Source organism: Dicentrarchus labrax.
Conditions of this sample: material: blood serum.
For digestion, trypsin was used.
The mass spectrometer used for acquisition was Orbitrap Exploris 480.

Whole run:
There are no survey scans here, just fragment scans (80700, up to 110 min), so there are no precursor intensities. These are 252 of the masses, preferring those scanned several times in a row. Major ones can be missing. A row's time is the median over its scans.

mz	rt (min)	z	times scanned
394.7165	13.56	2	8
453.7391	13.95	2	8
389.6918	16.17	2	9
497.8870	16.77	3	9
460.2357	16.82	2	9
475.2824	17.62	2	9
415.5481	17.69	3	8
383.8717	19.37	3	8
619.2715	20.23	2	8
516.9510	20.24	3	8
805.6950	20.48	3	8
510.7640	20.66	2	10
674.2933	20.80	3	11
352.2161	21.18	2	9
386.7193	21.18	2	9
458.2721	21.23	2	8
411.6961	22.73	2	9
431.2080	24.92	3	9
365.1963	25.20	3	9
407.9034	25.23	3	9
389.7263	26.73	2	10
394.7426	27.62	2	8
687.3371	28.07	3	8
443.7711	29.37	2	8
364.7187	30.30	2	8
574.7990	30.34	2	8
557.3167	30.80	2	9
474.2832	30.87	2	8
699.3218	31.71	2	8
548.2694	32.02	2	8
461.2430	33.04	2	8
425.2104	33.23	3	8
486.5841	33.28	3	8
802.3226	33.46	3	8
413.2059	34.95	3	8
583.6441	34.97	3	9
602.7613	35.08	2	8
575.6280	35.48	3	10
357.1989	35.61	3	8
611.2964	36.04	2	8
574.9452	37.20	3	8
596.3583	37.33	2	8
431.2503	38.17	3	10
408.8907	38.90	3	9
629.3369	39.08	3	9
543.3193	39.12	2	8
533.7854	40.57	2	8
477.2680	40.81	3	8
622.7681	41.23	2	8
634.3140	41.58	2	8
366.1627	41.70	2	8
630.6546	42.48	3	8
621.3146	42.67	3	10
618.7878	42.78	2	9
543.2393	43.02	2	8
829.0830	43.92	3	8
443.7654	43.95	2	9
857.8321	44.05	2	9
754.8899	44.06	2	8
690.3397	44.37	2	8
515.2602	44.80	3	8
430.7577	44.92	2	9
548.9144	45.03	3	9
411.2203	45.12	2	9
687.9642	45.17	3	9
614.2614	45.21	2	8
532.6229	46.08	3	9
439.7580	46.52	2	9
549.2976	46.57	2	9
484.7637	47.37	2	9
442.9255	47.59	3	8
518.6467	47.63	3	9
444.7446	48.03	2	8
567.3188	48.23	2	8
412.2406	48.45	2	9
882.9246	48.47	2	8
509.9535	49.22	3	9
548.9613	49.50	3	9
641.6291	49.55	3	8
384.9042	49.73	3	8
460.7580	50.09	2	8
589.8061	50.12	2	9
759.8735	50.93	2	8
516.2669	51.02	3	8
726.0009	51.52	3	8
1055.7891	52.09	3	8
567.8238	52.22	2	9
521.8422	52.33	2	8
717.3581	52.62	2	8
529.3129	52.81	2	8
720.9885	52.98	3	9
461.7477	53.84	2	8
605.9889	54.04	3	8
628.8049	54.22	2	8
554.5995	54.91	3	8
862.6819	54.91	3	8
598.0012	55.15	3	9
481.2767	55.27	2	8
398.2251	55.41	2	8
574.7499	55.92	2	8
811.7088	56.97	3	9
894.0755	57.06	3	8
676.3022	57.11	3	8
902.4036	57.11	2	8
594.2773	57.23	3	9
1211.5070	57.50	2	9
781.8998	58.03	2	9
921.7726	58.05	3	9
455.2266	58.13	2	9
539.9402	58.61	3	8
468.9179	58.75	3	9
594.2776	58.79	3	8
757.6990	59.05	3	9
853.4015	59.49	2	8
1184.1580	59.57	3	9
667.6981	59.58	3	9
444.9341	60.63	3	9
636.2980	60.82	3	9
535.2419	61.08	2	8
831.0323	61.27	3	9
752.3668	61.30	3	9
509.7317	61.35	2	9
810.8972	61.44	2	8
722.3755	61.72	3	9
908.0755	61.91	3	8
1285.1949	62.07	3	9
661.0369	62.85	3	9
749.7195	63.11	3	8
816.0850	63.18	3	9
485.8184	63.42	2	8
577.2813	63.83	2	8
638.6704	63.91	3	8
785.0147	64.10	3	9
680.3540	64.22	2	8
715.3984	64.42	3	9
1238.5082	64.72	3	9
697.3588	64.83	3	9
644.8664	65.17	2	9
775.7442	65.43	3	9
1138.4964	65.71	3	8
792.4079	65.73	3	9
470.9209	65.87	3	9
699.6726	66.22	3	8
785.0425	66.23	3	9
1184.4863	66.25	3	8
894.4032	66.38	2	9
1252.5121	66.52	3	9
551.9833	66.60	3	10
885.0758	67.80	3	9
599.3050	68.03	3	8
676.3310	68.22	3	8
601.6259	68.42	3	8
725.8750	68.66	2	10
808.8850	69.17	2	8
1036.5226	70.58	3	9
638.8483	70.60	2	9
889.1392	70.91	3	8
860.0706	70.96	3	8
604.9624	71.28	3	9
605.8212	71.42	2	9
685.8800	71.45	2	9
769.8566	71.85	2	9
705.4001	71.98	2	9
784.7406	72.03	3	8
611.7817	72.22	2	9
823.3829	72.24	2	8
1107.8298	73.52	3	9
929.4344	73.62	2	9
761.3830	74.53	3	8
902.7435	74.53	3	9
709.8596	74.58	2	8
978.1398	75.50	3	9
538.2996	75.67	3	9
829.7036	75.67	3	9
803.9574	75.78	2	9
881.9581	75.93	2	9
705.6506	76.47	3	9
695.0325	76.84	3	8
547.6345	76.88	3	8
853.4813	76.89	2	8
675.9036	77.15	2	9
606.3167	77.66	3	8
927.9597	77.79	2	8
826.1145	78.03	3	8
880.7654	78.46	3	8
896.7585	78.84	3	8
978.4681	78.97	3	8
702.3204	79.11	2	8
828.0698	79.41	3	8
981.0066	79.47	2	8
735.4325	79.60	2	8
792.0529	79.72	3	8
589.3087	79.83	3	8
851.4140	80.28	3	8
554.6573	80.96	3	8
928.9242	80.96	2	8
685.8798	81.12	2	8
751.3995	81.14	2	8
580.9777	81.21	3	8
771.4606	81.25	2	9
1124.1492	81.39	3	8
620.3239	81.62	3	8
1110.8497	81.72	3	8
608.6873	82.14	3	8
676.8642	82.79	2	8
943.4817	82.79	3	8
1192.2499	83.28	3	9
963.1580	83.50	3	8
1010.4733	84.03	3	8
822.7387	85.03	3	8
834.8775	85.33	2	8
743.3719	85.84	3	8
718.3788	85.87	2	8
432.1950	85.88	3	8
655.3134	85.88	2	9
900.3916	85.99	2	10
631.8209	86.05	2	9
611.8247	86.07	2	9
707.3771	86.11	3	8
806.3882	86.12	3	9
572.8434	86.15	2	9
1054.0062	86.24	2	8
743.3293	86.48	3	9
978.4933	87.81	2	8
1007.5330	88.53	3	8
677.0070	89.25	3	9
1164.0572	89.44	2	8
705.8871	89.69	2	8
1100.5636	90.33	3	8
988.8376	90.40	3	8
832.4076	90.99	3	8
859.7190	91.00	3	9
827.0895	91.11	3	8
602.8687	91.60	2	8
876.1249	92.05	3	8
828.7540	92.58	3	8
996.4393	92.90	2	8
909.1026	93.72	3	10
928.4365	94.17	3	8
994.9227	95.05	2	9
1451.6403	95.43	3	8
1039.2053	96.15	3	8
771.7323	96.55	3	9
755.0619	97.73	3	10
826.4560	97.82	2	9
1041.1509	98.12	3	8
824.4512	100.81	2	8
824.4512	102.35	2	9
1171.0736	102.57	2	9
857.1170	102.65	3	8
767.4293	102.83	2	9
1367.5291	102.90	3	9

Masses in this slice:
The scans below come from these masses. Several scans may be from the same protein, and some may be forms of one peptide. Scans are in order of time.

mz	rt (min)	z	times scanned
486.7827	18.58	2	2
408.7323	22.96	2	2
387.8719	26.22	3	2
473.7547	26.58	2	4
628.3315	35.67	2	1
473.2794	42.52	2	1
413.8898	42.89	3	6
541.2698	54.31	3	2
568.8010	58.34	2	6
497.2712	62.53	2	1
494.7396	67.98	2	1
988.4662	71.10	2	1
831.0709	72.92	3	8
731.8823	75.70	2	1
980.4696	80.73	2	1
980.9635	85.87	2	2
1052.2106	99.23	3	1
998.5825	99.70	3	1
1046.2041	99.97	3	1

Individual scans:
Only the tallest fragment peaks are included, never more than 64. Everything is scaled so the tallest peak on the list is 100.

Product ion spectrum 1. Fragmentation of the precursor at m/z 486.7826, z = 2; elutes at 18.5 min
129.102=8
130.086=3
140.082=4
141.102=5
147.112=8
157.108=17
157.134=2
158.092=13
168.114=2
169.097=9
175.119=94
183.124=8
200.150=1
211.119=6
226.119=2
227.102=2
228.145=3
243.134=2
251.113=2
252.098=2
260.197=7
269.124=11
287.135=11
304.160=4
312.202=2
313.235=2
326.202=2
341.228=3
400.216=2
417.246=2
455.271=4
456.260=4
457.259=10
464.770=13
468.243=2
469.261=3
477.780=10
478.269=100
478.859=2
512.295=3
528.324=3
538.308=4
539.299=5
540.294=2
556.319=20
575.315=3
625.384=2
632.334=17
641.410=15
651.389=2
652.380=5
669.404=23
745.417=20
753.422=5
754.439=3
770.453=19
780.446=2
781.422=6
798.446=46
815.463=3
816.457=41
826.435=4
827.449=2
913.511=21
Assignment: RAIGGTIER, 99%
Interpreted peaks:
- 478.269: prec-NH3++
- 175.119: y1
- 798.446: b8
- 816.457: y8
- 669.404: b7
- 745.417: y7
- 556.319: b6
- 770.453: a8
- 157.108: y1-H2O
- 632.334: y6
- 641.410: a7
- 158.092: y1-NH3
- 287.135: y2-NH3
- 477.780: prec-H2O++
- 211.119: b2-NH3
- 781.422: b8-NH3
- 539.299: b6-NH3
- 652.380: b7-NH3
- 538.308: b6-H2O
- 455.271: b5
- 304.160: y2
- 228.145: b2
- 575.315: y5
- 341.228: b3
- 528.324: a6
- 400.216: y3-NH3
- 313.235: a3
- 651.389: b7-H2O
- 417.246: y3
- 243.134: int IE
- 326.202: b7-H2O++
- 200.150: a2

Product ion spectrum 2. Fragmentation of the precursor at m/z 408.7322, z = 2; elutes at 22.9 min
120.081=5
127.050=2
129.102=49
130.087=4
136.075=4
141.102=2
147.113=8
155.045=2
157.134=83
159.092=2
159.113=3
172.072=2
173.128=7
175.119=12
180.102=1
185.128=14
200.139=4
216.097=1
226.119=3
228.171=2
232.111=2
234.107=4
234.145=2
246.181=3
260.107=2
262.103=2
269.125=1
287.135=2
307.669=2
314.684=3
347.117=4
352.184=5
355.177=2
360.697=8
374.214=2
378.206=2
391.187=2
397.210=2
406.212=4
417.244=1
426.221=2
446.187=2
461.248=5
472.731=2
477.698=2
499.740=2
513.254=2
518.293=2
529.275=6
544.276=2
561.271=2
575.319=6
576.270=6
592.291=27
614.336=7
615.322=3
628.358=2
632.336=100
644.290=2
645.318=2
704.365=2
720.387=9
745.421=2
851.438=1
Relative to scan 1, the neutral mass is about 156.10 Da lighter. The peaks in common include that scan's y1, y3, y5, y6 and y7. Shifted by that mass: scan 1's b3 to 185.128 (b2 here).
Assignment: AIGGTIER, 99%
Interpreted peaks:
- 632.336: y6
- 157.134: a2
- 185.128: b2
- 175.119: y1
- 575.319: y5
- 518.293: y4
- 745.421: y7
- 287.135: y2-NH3
- 307.669: y6-H2O++
- 216.097: int GGT
- 417.244: y3
Looks chimeric with: NLM(+15.99)FKDSAQR [z=3] - y3 374.214, y4 461.248, y5 576.270, y6 704.365, y7 851.438

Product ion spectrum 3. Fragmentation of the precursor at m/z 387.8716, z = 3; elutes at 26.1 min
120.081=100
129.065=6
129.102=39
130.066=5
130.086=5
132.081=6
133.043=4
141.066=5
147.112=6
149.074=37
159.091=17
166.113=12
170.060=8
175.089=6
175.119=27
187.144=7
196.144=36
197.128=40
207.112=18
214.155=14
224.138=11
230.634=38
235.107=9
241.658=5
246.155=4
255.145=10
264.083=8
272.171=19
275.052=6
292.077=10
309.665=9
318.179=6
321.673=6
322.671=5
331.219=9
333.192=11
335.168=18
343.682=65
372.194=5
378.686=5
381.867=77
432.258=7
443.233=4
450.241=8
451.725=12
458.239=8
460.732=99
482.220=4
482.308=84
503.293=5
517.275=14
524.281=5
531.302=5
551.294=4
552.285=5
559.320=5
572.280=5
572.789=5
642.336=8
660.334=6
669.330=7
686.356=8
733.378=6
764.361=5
Assignment: QLFSPEERR, 99%
Interpreted peaks:
- 120.081: immonium F
- 460.732: y7++
- 381.867: prec-H2O+++
- 343.682: y5++
- 230.634: y3++
- 175.119: y1
- 335.168: y5-NH3++
- 207.112: int FS-CO
- 517.275: y8++
- 214.155: a2
- 451.725: y7-H2O++
- 166.113: y2++
- 224.138: b2-H2O
- 235.107: int FS
- 331.219: y2
- 458.239: b4-H2O
- 686.356: y5
- 669.330: y5-NH3
- 572.280: y4-NH3
- 372.194: b3-NH3
- 378.686: y6-NH3++
- 443.233: y3-NH3

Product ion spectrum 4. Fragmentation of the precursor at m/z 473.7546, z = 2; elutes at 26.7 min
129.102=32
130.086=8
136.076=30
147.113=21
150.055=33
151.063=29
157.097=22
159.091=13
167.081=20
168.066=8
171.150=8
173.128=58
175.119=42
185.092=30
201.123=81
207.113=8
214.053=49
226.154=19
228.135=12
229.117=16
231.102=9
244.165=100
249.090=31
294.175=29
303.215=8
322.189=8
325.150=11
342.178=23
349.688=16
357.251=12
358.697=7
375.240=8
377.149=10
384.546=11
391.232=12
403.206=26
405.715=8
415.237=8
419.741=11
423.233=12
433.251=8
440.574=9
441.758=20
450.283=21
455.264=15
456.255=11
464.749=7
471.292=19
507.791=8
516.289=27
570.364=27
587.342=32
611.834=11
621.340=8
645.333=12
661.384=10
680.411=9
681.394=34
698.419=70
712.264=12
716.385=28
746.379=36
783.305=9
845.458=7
Assignment: TM(+15.99)QVNLPK, 99%
Interpreted peaks:
- 244.165: y2
- 698.419: y6
- 681.394: y6-NH3
- 129.102: y1-H2O
- 249.090: b2
- 185.092: b2-CH4SO
- 570.364: y5
- 342.178: int QVN
- 147.113: y1
- 441.758: prec-CH4SO++
- 226.154: y2-H2O
- 471.292: y4
- 455.264: int QVNL
- 357.251: y3
- 423.233: y7++
- 391.232: y7-CH4SO++
- 377.149: b3
- 130.086: y1-NH3
- 845.458: y7
- 464.749: prec-H2O++
Looks chimeric with: SITEIGGNR [z=2] - y1 175.119, b2 201.123, y4 403.206, y5 516.289, y6 645.333, y7 746.379

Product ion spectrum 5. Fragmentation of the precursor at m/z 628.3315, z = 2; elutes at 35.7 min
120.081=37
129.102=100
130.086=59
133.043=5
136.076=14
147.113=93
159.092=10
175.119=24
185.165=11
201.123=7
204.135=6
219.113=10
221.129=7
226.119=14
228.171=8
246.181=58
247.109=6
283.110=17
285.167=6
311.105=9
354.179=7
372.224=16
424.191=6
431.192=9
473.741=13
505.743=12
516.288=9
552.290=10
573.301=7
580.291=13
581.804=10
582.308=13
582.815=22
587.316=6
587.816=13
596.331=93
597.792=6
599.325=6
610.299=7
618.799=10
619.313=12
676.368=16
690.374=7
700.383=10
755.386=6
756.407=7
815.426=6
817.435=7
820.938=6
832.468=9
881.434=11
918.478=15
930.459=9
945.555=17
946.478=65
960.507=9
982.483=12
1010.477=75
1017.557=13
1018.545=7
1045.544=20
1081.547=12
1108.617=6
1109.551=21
Assignment: M(+15.99)YLRPGFEVK, 99%
Interpreted peaks:
- 129.102: y1-H2O
- 147.113: y1
- 596.331: prec-CH4SO++
- 1010.477: b8
- 946.478: b8-CH4SO
- 130.086: y1-NH3
- 246.181: y2
- 120.081: immonium F
- 1109.551: b9
- 1045.544: b9-CH4SO
- 945.555: y8
- 283.110: a2
- 676.368: y6
- 136.076: immonium Y
- 580.291: b4
- 1081.547: a9
- 505.743: b8++
- 982.483: a8
- 881.434: b7
- 431.192: int PGFE
- 832.468: y7
- 311.105: b2
- 228.171: y2-H2O
- 817.435: b7-CH4SO
- 247.109: b2-CH4SO
- 1108.617: y9
- 424.191: b3

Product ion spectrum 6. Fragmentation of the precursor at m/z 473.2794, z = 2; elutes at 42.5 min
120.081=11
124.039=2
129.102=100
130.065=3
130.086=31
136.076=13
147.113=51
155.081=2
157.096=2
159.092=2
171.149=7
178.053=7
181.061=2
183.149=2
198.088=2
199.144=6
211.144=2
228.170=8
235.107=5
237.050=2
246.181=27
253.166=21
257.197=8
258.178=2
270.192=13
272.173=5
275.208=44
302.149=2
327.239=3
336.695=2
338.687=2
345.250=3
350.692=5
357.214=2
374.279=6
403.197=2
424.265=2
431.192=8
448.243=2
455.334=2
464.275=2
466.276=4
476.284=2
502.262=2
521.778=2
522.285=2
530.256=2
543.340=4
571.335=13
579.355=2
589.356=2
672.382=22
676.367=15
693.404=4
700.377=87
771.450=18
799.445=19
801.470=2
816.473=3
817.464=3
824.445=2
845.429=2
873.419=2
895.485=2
Against scan 5, the neutral mass is about 310.10 Da lighter. The peaks in common include that scan's y1, y2 and y6. Shifted by that mass, divided by the ion's charge: scan 5's b4 to 270.192 (b2 here), b7 to 571.335 (b5 here), b8 to 700.377 (b6 here), b8++ to 350.692 (b6++ here), b9 to 799.445 (b7 here).
Assignment: LRPGFEVK, 98%
Interpreted peaks:
- 129.102: y1-H2O
- 700.377: b6
- 147.113: y1
- 130.086: y1-NH3
- 246.181: y2
- 672.382: a6
- 253.166: b2-NH3
- 799.445: b7
- 771.450: a7
- 676.367: y6
- 270.192: b2
- 571.335: b5
- 120.081: immonium F
- 228.170: y2-H2O
- 431.192: int PGFE
- 350.692: b6++
- 543.340: a5
- 338.687: y6++
- 464.275: prec-H2O++
- 155.081: int PG
- 357.214: y3-H2O
- 302.149: int PGF
- 424.265: b4

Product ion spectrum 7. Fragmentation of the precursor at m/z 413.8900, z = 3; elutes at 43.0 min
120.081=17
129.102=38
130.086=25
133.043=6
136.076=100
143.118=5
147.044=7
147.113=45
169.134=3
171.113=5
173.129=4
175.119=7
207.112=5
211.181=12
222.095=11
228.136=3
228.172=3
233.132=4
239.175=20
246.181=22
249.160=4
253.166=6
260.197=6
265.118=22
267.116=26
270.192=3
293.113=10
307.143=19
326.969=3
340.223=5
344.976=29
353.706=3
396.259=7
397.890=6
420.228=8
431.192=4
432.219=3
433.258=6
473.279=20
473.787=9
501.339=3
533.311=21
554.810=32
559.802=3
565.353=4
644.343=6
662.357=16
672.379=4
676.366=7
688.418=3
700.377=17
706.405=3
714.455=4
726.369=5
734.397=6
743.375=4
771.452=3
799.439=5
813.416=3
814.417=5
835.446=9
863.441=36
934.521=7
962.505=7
Against scan 5, this peptide measures about 16.00 Da lighter. The peaks in common include that scan's y1, y2 and y6.
Assignment: MYLRPGFEVK, 99%
Interpreted peaks:
- 136.076: immonium Y
- 147.113: y1
- 129.102: y1-H2O
- 554.810: y9++
- 267.116: a2
- 130.086: y1-NH3
- 246.181: y2
- 473.279: y8++
- 120.081: immonium F
- 676.366: y6
- 433.258: int YLR
- 431.192: int PGFE
- 228.172: y2-H2O

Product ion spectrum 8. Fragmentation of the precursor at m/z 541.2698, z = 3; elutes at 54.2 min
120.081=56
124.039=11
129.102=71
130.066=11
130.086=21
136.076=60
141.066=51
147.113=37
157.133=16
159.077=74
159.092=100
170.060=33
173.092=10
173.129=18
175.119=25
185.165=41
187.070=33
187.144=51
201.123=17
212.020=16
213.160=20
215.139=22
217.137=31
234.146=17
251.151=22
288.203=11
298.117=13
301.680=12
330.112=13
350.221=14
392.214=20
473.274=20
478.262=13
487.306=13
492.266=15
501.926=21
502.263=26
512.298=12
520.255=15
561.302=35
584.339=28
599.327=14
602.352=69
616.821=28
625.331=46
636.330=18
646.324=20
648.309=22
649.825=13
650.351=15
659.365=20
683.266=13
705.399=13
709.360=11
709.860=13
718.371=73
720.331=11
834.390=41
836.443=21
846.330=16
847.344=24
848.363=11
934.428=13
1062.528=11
Assignment: GEWQTRFDPLGTSK, 99%
Interpreted peaks:
- 159.092: y3-H2O++
- 159.077: a2
- 718.371: y12++
- 129.102: y1-H2O
- 602.352: y6
- 120.081: immonium F
- 625.331: y11++
- 147.113: y1
- 561.302: y10++
- 187.070: b2
- 616.821: y11-NH3++
- 584.339: y6-H2O
- 502.263: y9-NH3++
- 130.086: y1-NH3
- 392.214: y4
- 234.146: y2
- 520.255: int TRFD
- 709.860: y12-NH3++
- 301.680: y6++
- 709.360: y12-H2O++

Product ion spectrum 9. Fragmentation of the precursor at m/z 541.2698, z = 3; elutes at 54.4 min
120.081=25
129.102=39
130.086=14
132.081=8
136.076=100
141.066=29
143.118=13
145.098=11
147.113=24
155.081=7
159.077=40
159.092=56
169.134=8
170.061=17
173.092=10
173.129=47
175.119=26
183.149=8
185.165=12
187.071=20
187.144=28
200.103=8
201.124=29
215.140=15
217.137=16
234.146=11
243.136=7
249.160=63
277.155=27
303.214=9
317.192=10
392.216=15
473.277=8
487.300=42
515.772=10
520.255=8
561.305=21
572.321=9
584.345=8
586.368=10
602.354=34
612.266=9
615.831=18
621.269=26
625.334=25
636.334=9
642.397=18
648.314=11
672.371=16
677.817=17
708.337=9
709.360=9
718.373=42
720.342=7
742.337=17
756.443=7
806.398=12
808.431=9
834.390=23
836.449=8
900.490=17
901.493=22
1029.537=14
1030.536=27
Same precursor as scan 8 and at about the same time. Shared peaks include scan 8's b2, y1, y2, y4, y6, y10++, y11++ and y12++.
Assignment: GEWQTRFDPLGTSK, 99%
Interpreted peaks:
- 718.373: y12++
- 159.077: a2
- 129.102: y1-H2O
- 602.354: y6
- 120.081: immonium F
- 625.334: y11++
- 147.113: y1
- 561.305: y10++
- 187.071: b2
- 392.216: y4
- 130.086: y1-NH3
- 234.146: y2
- 584.345: y6-H2O
- 520.255: int TRFD
Looks chimeric with: LYLSIEGSNPIEKR [z=3] - y1 175.119, b2 277.155, y2 303.214, y5 642.397, y6 756.443, y8 900.490, y9 1029.537

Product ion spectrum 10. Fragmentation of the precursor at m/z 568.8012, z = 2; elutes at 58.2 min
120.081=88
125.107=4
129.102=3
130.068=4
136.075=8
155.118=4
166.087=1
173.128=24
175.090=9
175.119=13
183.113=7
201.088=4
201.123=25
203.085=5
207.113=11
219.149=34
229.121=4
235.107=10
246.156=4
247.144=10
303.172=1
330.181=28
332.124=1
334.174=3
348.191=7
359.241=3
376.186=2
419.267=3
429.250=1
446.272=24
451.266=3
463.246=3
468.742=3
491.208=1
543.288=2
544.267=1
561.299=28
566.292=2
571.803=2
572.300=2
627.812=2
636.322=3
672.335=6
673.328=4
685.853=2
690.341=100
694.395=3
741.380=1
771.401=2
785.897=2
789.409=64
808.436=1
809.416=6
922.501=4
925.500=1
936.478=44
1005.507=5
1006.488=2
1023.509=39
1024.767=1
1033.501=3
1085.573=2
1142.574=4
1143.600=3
Assignment: LSFVEDSLAR, 99%
Interpreted peaks:
- 690.341: y6
- 120.081: immonium F
- 789.409: y7
- 936.478: y8
- 1023.509: y9
- 219.149: int FV-CO
- 561.299: y5
- 330.181: b3-H2O
- 201.123: b2
- 446.272: y4
- 173.128: a2
- 175.119: y1
- 207.113: int SF-CO
- 247.144: int FV
- 235.107: int SF
- 348.191: b3
- 183.113: b2-H2O
- 672.335: y6-H2O
- 1005.507: y9-H2O
- 246.156: y2
- 334.174: int SFV
- 468.742: y8++
- 359.241: y3
- 543.288: y5-H2O
- 771.401: y7-H2O
- 376.186: int FVE
- 1006.488: y9-NH3
- 429.250: b4-H2O
- 544.267: y5-NH3

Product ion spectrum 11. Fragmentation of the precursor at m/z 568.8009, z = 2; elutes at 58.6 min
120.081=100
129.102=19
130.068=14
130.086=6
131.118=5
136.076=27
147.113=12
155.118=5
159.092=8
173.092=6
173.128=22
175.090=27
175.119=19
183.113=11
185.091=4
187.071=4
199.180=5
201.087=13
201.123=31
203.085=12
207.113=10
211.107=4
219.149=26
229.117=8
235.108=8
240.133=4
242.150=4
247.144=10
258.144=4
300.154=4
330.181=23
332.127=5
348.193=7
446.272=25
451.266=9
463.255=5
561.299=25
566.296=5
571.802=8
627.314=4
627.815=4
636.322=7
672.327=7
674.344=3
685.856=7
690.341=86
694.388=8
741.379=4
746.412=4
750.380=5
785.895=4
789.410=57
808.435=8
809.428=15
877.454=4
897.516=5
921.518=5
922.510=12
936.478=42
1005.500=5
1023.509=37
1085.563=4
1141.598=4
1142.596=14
The same precursor as scan 10 and at about the same time. Shared peaks include that scan's b3, y1, y4, y5, y6, y7, y8 and y9.
Assignment: LSFVEDSLAR, 99%
Interpreted peaks:
- 120.081: immonium F
- 690.341: y6
- 789.410: y7
- 936.478: y8
- 1023.509: y9
- 201.123: b2
- 219.149: int FV-CO
- 446.272: y4
- 561.299: y5
- 330.181: b3-H2O
- 173.128: a2
- 175.119: y1
- 183.113: b2-H2O
- 207.113: int SF-CO
- 247.144: int FV
- 235.108: int SF
- 229.117: int VE
- 348.193: b3
- 672.327: y6-H2O
- 1005.500: y9-H2O
- 211.107: int VE-H2O
Looks chimeric with: MAEVEGYINKDYLR [z=3] - b2 203.085, b3 332.127, y3 451.266, y4 566.296, y5 694.388, y6 808.435, y7 921.518, y9 1141.598

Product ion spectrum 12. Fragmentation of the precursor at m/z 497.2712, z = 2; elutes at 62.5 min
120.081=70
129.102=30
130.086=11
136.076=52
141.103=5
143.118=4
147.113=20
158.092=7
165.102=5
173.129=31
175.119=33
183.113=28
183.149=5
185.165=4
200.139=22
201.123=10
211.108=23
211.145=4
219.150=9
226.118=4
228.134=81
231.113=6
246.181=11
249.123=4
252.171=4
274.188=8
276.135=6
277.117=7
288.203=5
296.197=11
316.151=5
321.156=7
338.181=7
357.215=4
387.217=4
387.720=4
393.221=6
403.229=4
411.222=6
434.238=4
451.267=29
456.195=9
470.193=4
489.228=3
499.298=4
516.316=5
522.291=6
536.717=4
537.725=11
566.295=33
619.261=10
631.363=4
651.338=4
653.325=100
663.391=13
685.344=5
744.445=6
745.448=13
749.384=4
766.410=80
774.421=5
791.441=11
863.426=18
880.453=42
Assignment: LNISDLYR, 99%
Interpreted peaks:
- 653.325: y5
- 228.134: b2
- 766.410: y6
- 136.076: immonium Y
- 880.453: y7
- 175.119: y1
- 566.295: y4
- 173.129: int IS-CO
- 451.267: y3
- 183.113: int IS-H2O
- 211.108: b2-NH3
- 200.139: a2
- 863.426: y7-NH3
- 201.123: int IS
- 321.156: y2-NH3
- 338.181: y2
- 158.092: y1-NH3
- 411.222: b4-NH3
- 316.151: int ISD
- 434.238: y3-NH3
- 749.384: y6-NH3

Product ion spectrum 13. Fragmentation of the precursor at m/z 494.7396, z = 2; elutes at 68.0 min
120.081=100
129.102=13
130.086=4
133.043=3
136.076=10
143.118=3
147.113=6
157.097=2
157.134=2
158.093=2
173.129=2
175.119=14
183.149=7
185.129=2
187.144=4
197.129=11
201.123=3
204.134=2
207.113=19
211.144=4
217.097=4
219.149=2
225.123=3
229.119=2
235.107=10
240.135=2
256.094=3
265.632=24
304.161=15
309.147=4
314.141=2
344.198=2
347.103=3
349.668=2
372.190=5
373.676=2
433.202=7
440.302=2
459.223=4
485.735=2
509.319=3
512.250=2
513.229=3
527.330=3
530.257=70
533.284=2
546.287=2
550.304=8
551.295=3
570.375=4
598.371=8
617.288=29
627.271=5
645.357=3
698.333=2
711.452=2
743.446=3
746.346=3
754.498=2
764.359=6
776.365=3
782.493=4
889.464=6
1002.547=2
Assignment: (-17.03)-QLFSPEER, 99%
Interpreted peaks:
- 120.081: immonium F
- 530.257: y4
- 617.288: y5
- 265.632: y4++
- 207.113: b2-H2O
- 304.161: y2
- 175.119: y1
- 197.129: a2
- 235.107: int FS
- 433.202: y3
- 764.359: y6
- 372.190: b3
- 309.147: y5++
- 217.097: int FS-H2O
- 459.223: b4
- 513.229: y4-NH3
- 225.123: b2
- 746.346: y6-H2O
- 373.676: y6-H2O++
- 485.735: prec-H2O++
- 344.198: a3
- 158.093: y1-NH3
- 512.250: y4-H2O

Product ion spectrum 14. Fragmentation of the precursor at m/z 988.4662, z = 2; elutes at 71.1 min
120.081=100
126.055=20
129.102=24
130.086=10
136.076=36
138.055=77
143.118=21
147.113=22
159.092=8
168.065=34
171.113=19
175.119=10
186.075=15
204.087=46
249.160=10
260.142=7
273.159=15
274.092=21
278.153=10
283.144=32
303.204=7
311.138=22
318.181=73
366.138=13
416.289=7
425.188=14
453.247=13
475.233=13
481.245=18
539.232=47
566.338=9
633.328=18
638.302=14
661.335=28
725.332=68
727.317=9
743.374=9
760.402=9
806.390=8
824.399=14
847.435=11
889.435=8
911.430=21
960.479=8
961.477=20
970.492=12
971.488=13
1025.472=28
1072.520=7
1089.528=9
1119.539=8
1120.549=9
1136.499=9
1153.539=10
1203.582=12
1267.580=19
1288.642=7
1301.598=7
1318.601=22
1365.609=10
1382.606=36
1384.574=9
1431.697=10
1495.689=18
Assignment: GIFYLDNQNSVSVNM(+15.99)MK, 95%
Interpreted peaks:
- 120.081: immonium F
- 318.181: b3
- 725.332: y6
- 539.232: y4
- 136.076: immonium Y
- 1382.606: y12
- 283.144: int FY-CO
- 661.335: y6-CH4SO
- 1025.472: y9
- 129.102: y1-H2O
- 147.113: y1
- 1318.601: y12-CH4SO
- 311.138: int FY
- 143.118: a2
- 911.430: y8
- 961.477: y9-CH4SO
- 171.113: b2
- 1267.580: y11
- 1495.689: y13
- 481.245: b4
- 824.399: y7
- 425.188: y3
- 638.302: y5
- 475.233: y4-CH4SO
- 453.247: a4
- 1203.582: y11-CH4SO
- 847.435: y8-CH4SO
- 1153.539: y10
- 278.153: y2
- 1431.697: y13-CH4SO
- 130.086: y1-NH3
- 1136.499: y10-NH3
- 760.402: y7-CH4SO
- 806.390: y7-H2O
- 260.142: y2-H2O

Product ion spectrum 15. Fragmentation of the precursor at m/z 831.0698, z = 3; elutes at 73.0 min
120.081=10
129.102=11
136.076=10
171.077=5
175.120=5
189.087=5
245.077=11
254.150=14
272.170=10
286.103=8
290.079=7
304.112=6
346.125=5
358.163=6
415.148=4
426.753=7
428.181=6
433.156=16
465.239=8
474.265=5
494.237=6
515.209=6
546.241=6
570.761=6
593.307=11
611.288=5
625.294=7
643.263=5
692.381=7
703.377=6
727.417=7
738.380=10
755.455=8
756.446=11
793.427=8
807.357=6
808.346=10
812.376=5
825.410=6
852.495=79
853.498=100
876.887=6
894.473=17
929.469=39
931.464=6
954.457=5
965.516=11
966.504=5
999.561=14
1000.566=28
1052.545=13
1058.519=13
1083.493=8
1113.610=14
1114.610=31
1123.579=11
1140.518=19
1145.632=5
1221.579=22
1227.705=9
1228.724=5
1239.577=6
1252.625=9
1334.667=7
Assignment: HASTVELSEEGVEASATTVVTSMR, 99%
Interpreted peaks:
- 1221.579: b12-H2O
- 1140.518: b11
- 894.473: y8
- 1052.545: y10
- 1123.579: y11
- 965.516: y9
- 593.307: y5
- 738.380: b7
- 1252.625: y12
- 793.427: y7
- 1083.493: b10
- 692.381: y6
- 1334.667: y13-NH3
- 625.294: b6
- 494.237: y4
- 570.761: b11++
- 1239.577: b12
- 825.410: b8
- 175.120: y1
- 346.125: int SEE
- 954.457: b9
- 611.288: b12-H2O++
Looks chimeric with: STDELNFPPALTTPR [z=2] - b2 189.087, y2 272.170, b3 304.112, b4 433.156, y4 474.265, b5 546.241, b7 807.357, y8 852.495, y9 999.561, y10 1113.610

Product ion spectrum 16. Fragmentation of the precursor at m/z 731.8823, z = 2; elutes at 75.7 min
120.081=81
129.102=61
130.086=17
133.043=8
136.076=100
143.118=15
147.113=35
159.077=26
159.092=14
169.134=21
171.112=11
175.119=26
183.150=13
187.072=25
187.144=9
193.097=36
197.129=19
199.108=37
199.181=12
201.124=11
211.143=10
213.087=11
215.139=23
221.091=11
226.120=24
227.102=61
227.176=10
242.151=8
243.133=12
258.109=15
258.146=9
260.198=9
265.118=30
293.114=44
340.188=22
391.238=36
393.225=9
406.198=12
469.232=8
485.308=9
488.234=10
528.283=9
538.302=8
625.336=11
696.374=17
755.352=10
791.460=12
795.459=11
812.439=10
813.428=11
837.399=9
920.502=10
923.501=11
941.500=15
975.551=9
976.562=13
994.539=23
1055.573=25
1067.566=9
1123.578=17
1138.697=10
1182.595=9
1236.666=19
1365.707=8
Assignment: PELEAQVASFPFK, 99%
Interpreted peaks:
- 120.081: immonium F
- 129.102: y1-H2O
- 227.102: b2
- 199.108: a2
- 391.238: y3
- 147.113: y1
- 994.539: y9
- 340.188: b3
- 1236.666: y11
- 1123.578: y10
- 696.374: y6
- 130.086: y1-NH3
- 923.501: y8
- 625.336: y5
- 258.146: int VAS
- 469.232: b4
- 538.302: y4
- 1365.707: y12

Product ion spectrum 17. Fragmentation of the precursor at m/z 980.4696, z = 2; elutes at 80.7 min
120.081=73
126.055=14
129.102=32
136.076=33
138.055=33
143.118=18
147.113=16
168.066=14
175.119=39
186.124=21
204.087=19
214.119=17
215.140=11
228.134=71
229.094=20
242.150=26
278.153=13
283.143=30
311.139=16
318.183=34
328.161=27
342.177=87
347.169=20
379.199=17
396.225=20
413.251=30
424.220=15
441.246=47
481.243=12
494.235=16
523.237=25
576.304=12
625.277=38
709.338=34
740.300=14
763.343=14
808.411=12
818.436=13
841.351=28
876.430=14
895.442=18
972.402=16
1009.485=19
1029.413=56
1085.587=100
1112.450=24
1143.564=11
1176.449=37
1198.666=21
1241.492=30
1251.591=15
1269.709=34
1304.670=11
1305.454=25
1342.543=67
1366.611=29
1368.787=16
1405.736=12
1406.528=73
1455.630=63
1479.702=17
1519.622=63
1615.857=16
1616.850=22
Compared with scan 14, this peptide measures about 15.99 Da lighter. Recurring here: scan 14's b3, b4, y1 and y2. Moved by the same mass: that scan's y4 to 523.237, y6 to 709.338, y7 to 808.411, y8 to 895.442, y9 to 1009.485.
Assignment: GIFYLDNQNSVSVNMMK, 99%
Interpreted peaks:
- 120.081: immonium F
- 318.183: b3
- 709.338: y6
- 136.076: immonium Y
- 129.102: y1-H2O
- 1366.611: y12
- 523.237: y4
- 1009.485: y9
- 895.442: y8
- 143.118: a2
- 1479.702: y13
- 147.113: y1
- 1251.591: b11
- 278.153: y2
- 808.411: y7
- 481.243: b4
Looks chimeric with: LNNVLTEM(+15.99)GMTDMFGDR [z=2] - y1 175.119, b2 228.134, b3 342.177, y3 347.169, b4 441.246, y4 494.235, y5 625.277, y6 740.300, y7 841.351, y9 1029.413, y10 1176.449, y13 1519.622

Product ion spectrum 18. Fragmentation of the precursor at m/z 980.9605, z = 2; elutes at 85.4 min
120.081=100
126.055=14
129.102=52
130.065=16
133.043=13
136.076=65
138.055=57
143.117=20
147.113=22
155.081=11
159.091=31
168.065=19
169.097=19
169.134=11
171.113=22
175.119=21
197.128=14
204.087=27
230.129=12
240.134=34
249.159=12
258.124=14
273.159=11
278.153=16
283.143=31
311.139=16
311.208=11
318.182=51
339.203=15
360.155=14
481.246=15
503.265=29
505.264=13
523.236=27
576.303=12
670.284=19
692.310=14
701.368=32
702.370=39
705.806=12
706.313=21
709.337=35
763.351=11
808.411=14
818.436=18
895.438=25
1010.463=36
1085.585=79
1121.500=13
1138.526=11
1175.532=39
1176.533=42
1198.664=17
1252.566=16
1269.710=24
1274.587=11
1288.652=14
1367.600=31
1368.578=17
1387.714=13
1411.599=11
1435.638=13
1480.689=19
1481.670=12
Against scan 17, this peptide measures about 0.98 Da heavier. Recurring here: that scan's b3, b4, y1, y2, y4, y6, y7 and y8. Shifted by that mass: scan 17's y9 to 1010.463, y12 to 1367.600, y13 to 1480.689.
Assignment: GIFYLDNQN(+0.98)SVSVNMMK, 99%
Interpreted peaks:
- 120.081: immonium F
- 136.076: immonium Y
- 129.102: y1-H2O
- 318.182: b3
- 1010.463: y9
- 709.337: y6
- 1367.600: y12
- 523.236: y4
- 895.438: y8
- 171.113: b2
- 147.113: y1
- 143.117: a2
- 1480.689: y13
- 278.153: y2
- 481.246: b4
- 692.310: y6-NH3
- 808.411: y7
- 1121.500: y10-NH3
- 1138.526: y10

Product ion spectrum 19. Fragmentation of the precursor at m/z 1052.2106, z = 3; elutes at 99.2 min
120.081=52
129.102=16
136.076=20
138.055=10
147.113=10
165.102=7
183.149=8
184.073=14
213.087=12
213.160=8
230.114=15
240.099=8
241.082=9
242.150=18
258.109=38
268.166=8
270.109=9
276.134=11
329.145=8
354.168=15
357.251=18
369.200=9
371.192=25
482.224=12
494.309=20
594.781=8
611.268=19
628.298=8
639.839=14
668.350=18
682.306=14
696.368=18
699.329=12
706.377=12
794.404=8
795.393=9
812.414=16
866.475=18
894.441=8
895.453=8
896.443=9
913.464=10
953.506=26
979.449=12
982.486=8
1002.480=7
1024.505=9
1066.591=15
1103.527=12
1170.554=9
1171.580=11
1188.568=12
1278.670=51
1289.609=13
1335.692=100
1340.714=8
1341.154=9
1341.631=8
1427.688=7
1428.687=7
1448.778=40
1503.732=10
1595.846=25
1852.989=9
Assignment: QELQEALTSMGLGSLFLGPDLSGISDHPLK as its M+1 isotope, 99%
Interpreted peaks:
- 1335.692: y13
- 120.081: immonium F
- 1278.670: y12
- 1448.778: y14
- 258.109: b2
- 953.506: y9
- 1595.846: y15
- 371.192: b3
- 494.309: y4
- 611.268: b5-NH3
- 357.251: y3
- 696.368: y6
- 668.350: y13++
- 242.150: int LQ
- 866.475: y8
- 129.102: y1-H2O
- 812.414: b7
- 1066.591: y10
- 230.114: a2
- 354.168: b3-NH3
- 682.306: b6-NH3
- 639.839: y12++
- 482.224: b4-NH3
- 1188.568: b11
- 213.087: int PD
- 699.329: b6
- 913.464: b8
- 147.113: y1
- 241.082: b2-NH3
- 1852.989: y18
- 270.109: int GPD
- 795.393: b7-NH3
- 896.443: b8-NH3
- 1170.554: b11-H2O
- 240.099: b2-H2O
- 895.453: b8-H2O
- 1341.631: b13-NH3
- 628.298: b5
- 982.486: b9-H2O
- 268.166: int LGP
- 794.404: b7-H2O
- 329.145: int QEA
- 1428.687: b14-H2O isotope
- 1427.688: b14-H2O

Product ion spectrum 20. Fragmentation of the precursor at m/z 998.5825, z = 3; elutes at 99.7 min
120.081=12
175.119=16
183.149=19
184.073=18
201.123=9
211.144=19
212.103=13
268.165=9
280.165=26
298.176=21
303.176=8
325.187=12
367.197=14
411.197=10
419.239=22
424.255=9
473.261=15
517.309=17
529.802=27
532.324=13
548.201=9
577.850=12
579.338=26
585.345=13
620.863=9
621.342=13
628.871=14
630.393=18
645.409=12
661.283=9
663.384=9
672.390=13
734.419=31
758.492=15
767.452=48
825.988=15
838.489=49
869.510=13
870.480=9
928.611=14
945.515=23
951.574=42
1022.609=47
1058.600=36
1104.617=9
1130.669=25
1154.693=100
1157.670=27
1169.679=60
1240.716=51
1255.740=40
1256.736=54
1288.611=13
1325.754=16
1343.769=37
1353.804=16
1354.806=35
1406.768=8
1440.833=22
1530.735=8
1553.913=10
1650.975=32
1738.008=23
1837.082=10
Assignment: LPIGPQQPNIVVSPLSLAFALAHLTLGAR, 90%; PLIGPQQPNIVVSPLSLAFALAHLTLGAR, 10%
The peaks leave doubt about the order of one residue pair.
Interpreted peaks (top candidate):
- 1169.679: y11
- 1256.736: b12
- 1240.716: y12
- 838.489: y8
- 767.452: y7
- 1022.609: y10
- 951.574: y9
- 1343.769: b13
- 1058.600: b10
- 1650.975: y16
- 734.419: b7
- 1157.670: b11
- 280.165: int SPL-H2O
- 1130.669: y22++
- 1738.008: y17
- 945.515: b9
- 1440.833: b14
- 298.176: int SPL
- 183.149: a2
- 211.144: b2
- 630.393: y6
- 517.309: y5
- 1325.754: b13-H2O
- 1353.804: y13
- 175.119: y1
- 825.988: y16++
- 585.345: y11++
- 212.103: int PN
- 869.510: y17++
- 120.081: immonium F
- 325.187: int PNI
- 1837.082: y18
- 1553.913: b15
- 411.197: int GPQQ
- 201.123: int LS
- 268.165: int PIG
- 620.863: y12++
- 424.255: int PNIV
- 303.176: y3

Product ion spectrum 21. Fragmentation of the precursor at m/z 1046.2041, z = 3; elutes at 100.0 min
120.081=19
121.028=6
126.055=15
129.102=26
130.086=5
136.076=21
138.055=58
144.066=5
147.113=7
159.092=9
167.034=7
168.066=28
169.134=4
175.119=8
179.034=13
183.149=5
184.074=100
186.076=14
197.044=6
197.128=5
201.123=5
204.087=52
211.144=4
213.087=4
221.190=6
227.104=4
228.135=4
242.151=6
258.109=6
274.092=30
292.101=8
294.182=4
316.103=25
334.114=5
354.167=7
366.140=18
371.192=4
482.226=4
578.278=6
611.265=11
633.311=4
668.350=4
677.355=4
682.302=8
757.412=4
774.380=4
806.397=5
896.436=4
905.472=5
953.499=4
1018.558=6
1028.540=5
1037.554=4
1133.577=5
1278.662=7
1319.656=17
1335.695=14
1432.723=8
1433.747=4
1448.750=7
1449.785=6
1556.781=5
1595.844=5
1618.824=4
Assignment: (-17.03)-QELQEALTSMGLGSLFLGPDLSGISDHPLK, 90%
Interpreted peaks:
- 129.102: y1-H2O
- 120.081: immonium F
- 1319.656: y26-NH3++
- 1335.695: y13
- 611.265: b5
- 682.302: b6
- 1278.662: y12
- 147.113: y1
- 354.167: b3
- 1448.750: y14
- 130.086: y1-NH3
- 1595.844: y15
- 213.087: a2
- 482.226: b4
- 953.499: y9
- 668.350: y13++
- 896.436: b8

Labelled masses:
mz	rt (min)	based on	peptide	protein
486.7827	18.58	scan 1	RAIGGTIER	serpinf2a
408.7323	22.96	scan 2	AIGGTIER	serpinf2a
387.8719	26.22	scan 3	QLFSPEERR	serpinf2a
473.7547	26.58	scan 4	TM(+15.99)QVNLPK	serpinf2a
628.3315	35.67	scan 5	M(+15.99)YLRPGFEVK	serpinf2a
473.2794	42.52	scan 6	LRPGFEVK	serpinf2a
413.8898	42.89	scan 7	MYLRPGFEVK	serpinf2a
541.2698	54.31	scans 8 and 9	GEWQTRFDPLGTSK	serpinf2a
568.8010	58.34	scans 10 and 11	LSFVEDSLAR	serpinf2a
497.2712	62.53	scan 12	LNISDLYR	serpinf2a
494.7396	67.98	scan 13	(-17.03)-QLFSPEER	serpinf2a
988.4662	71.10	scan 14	GIFYLDNQNSVSVNM(+15.99)MK	serpinf2a
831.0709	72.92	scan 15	HASTVELSEEGVEASATTVVTSMR	serpinf2a
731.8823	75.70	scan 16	PELEAQVASFPFK	serpinf2a
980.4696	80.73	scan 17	GIFYLDNQNSVSVNMMK	serpinf2a
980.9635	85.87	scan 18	GIFYLDNQN(+0.98)SVSVNMMK	serpinf2a
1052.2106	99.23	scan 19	QELQEALTSMGLGSLFLGPDLSGISDHPLK as its M+1 isotope	serpinf2a
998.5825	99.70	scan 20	LPIGPQQPNIVVSPLSLAFALAHLTLGAR	serpinf2a
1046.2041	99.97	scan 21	(-17.03)-QELQEALTSMGLGSLFLGPDLSGISDHPLK	serpinf2a

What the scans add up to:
- Scans 1, 2, 3, 4, 5, 6, 7, 8, 9, 10, 11, 12, 13, 14, 15, 16, 17, 18, 19, 20 and 21: 15 peptides of Serpin domain-containing protein (serpinf2a, A0A8C4DNB5). These scans cover residues 61-77, 86-114, 155-174, 223-253, 265-277, 301-308, 315-322, 329-358 and 364-387 of its 489 residues.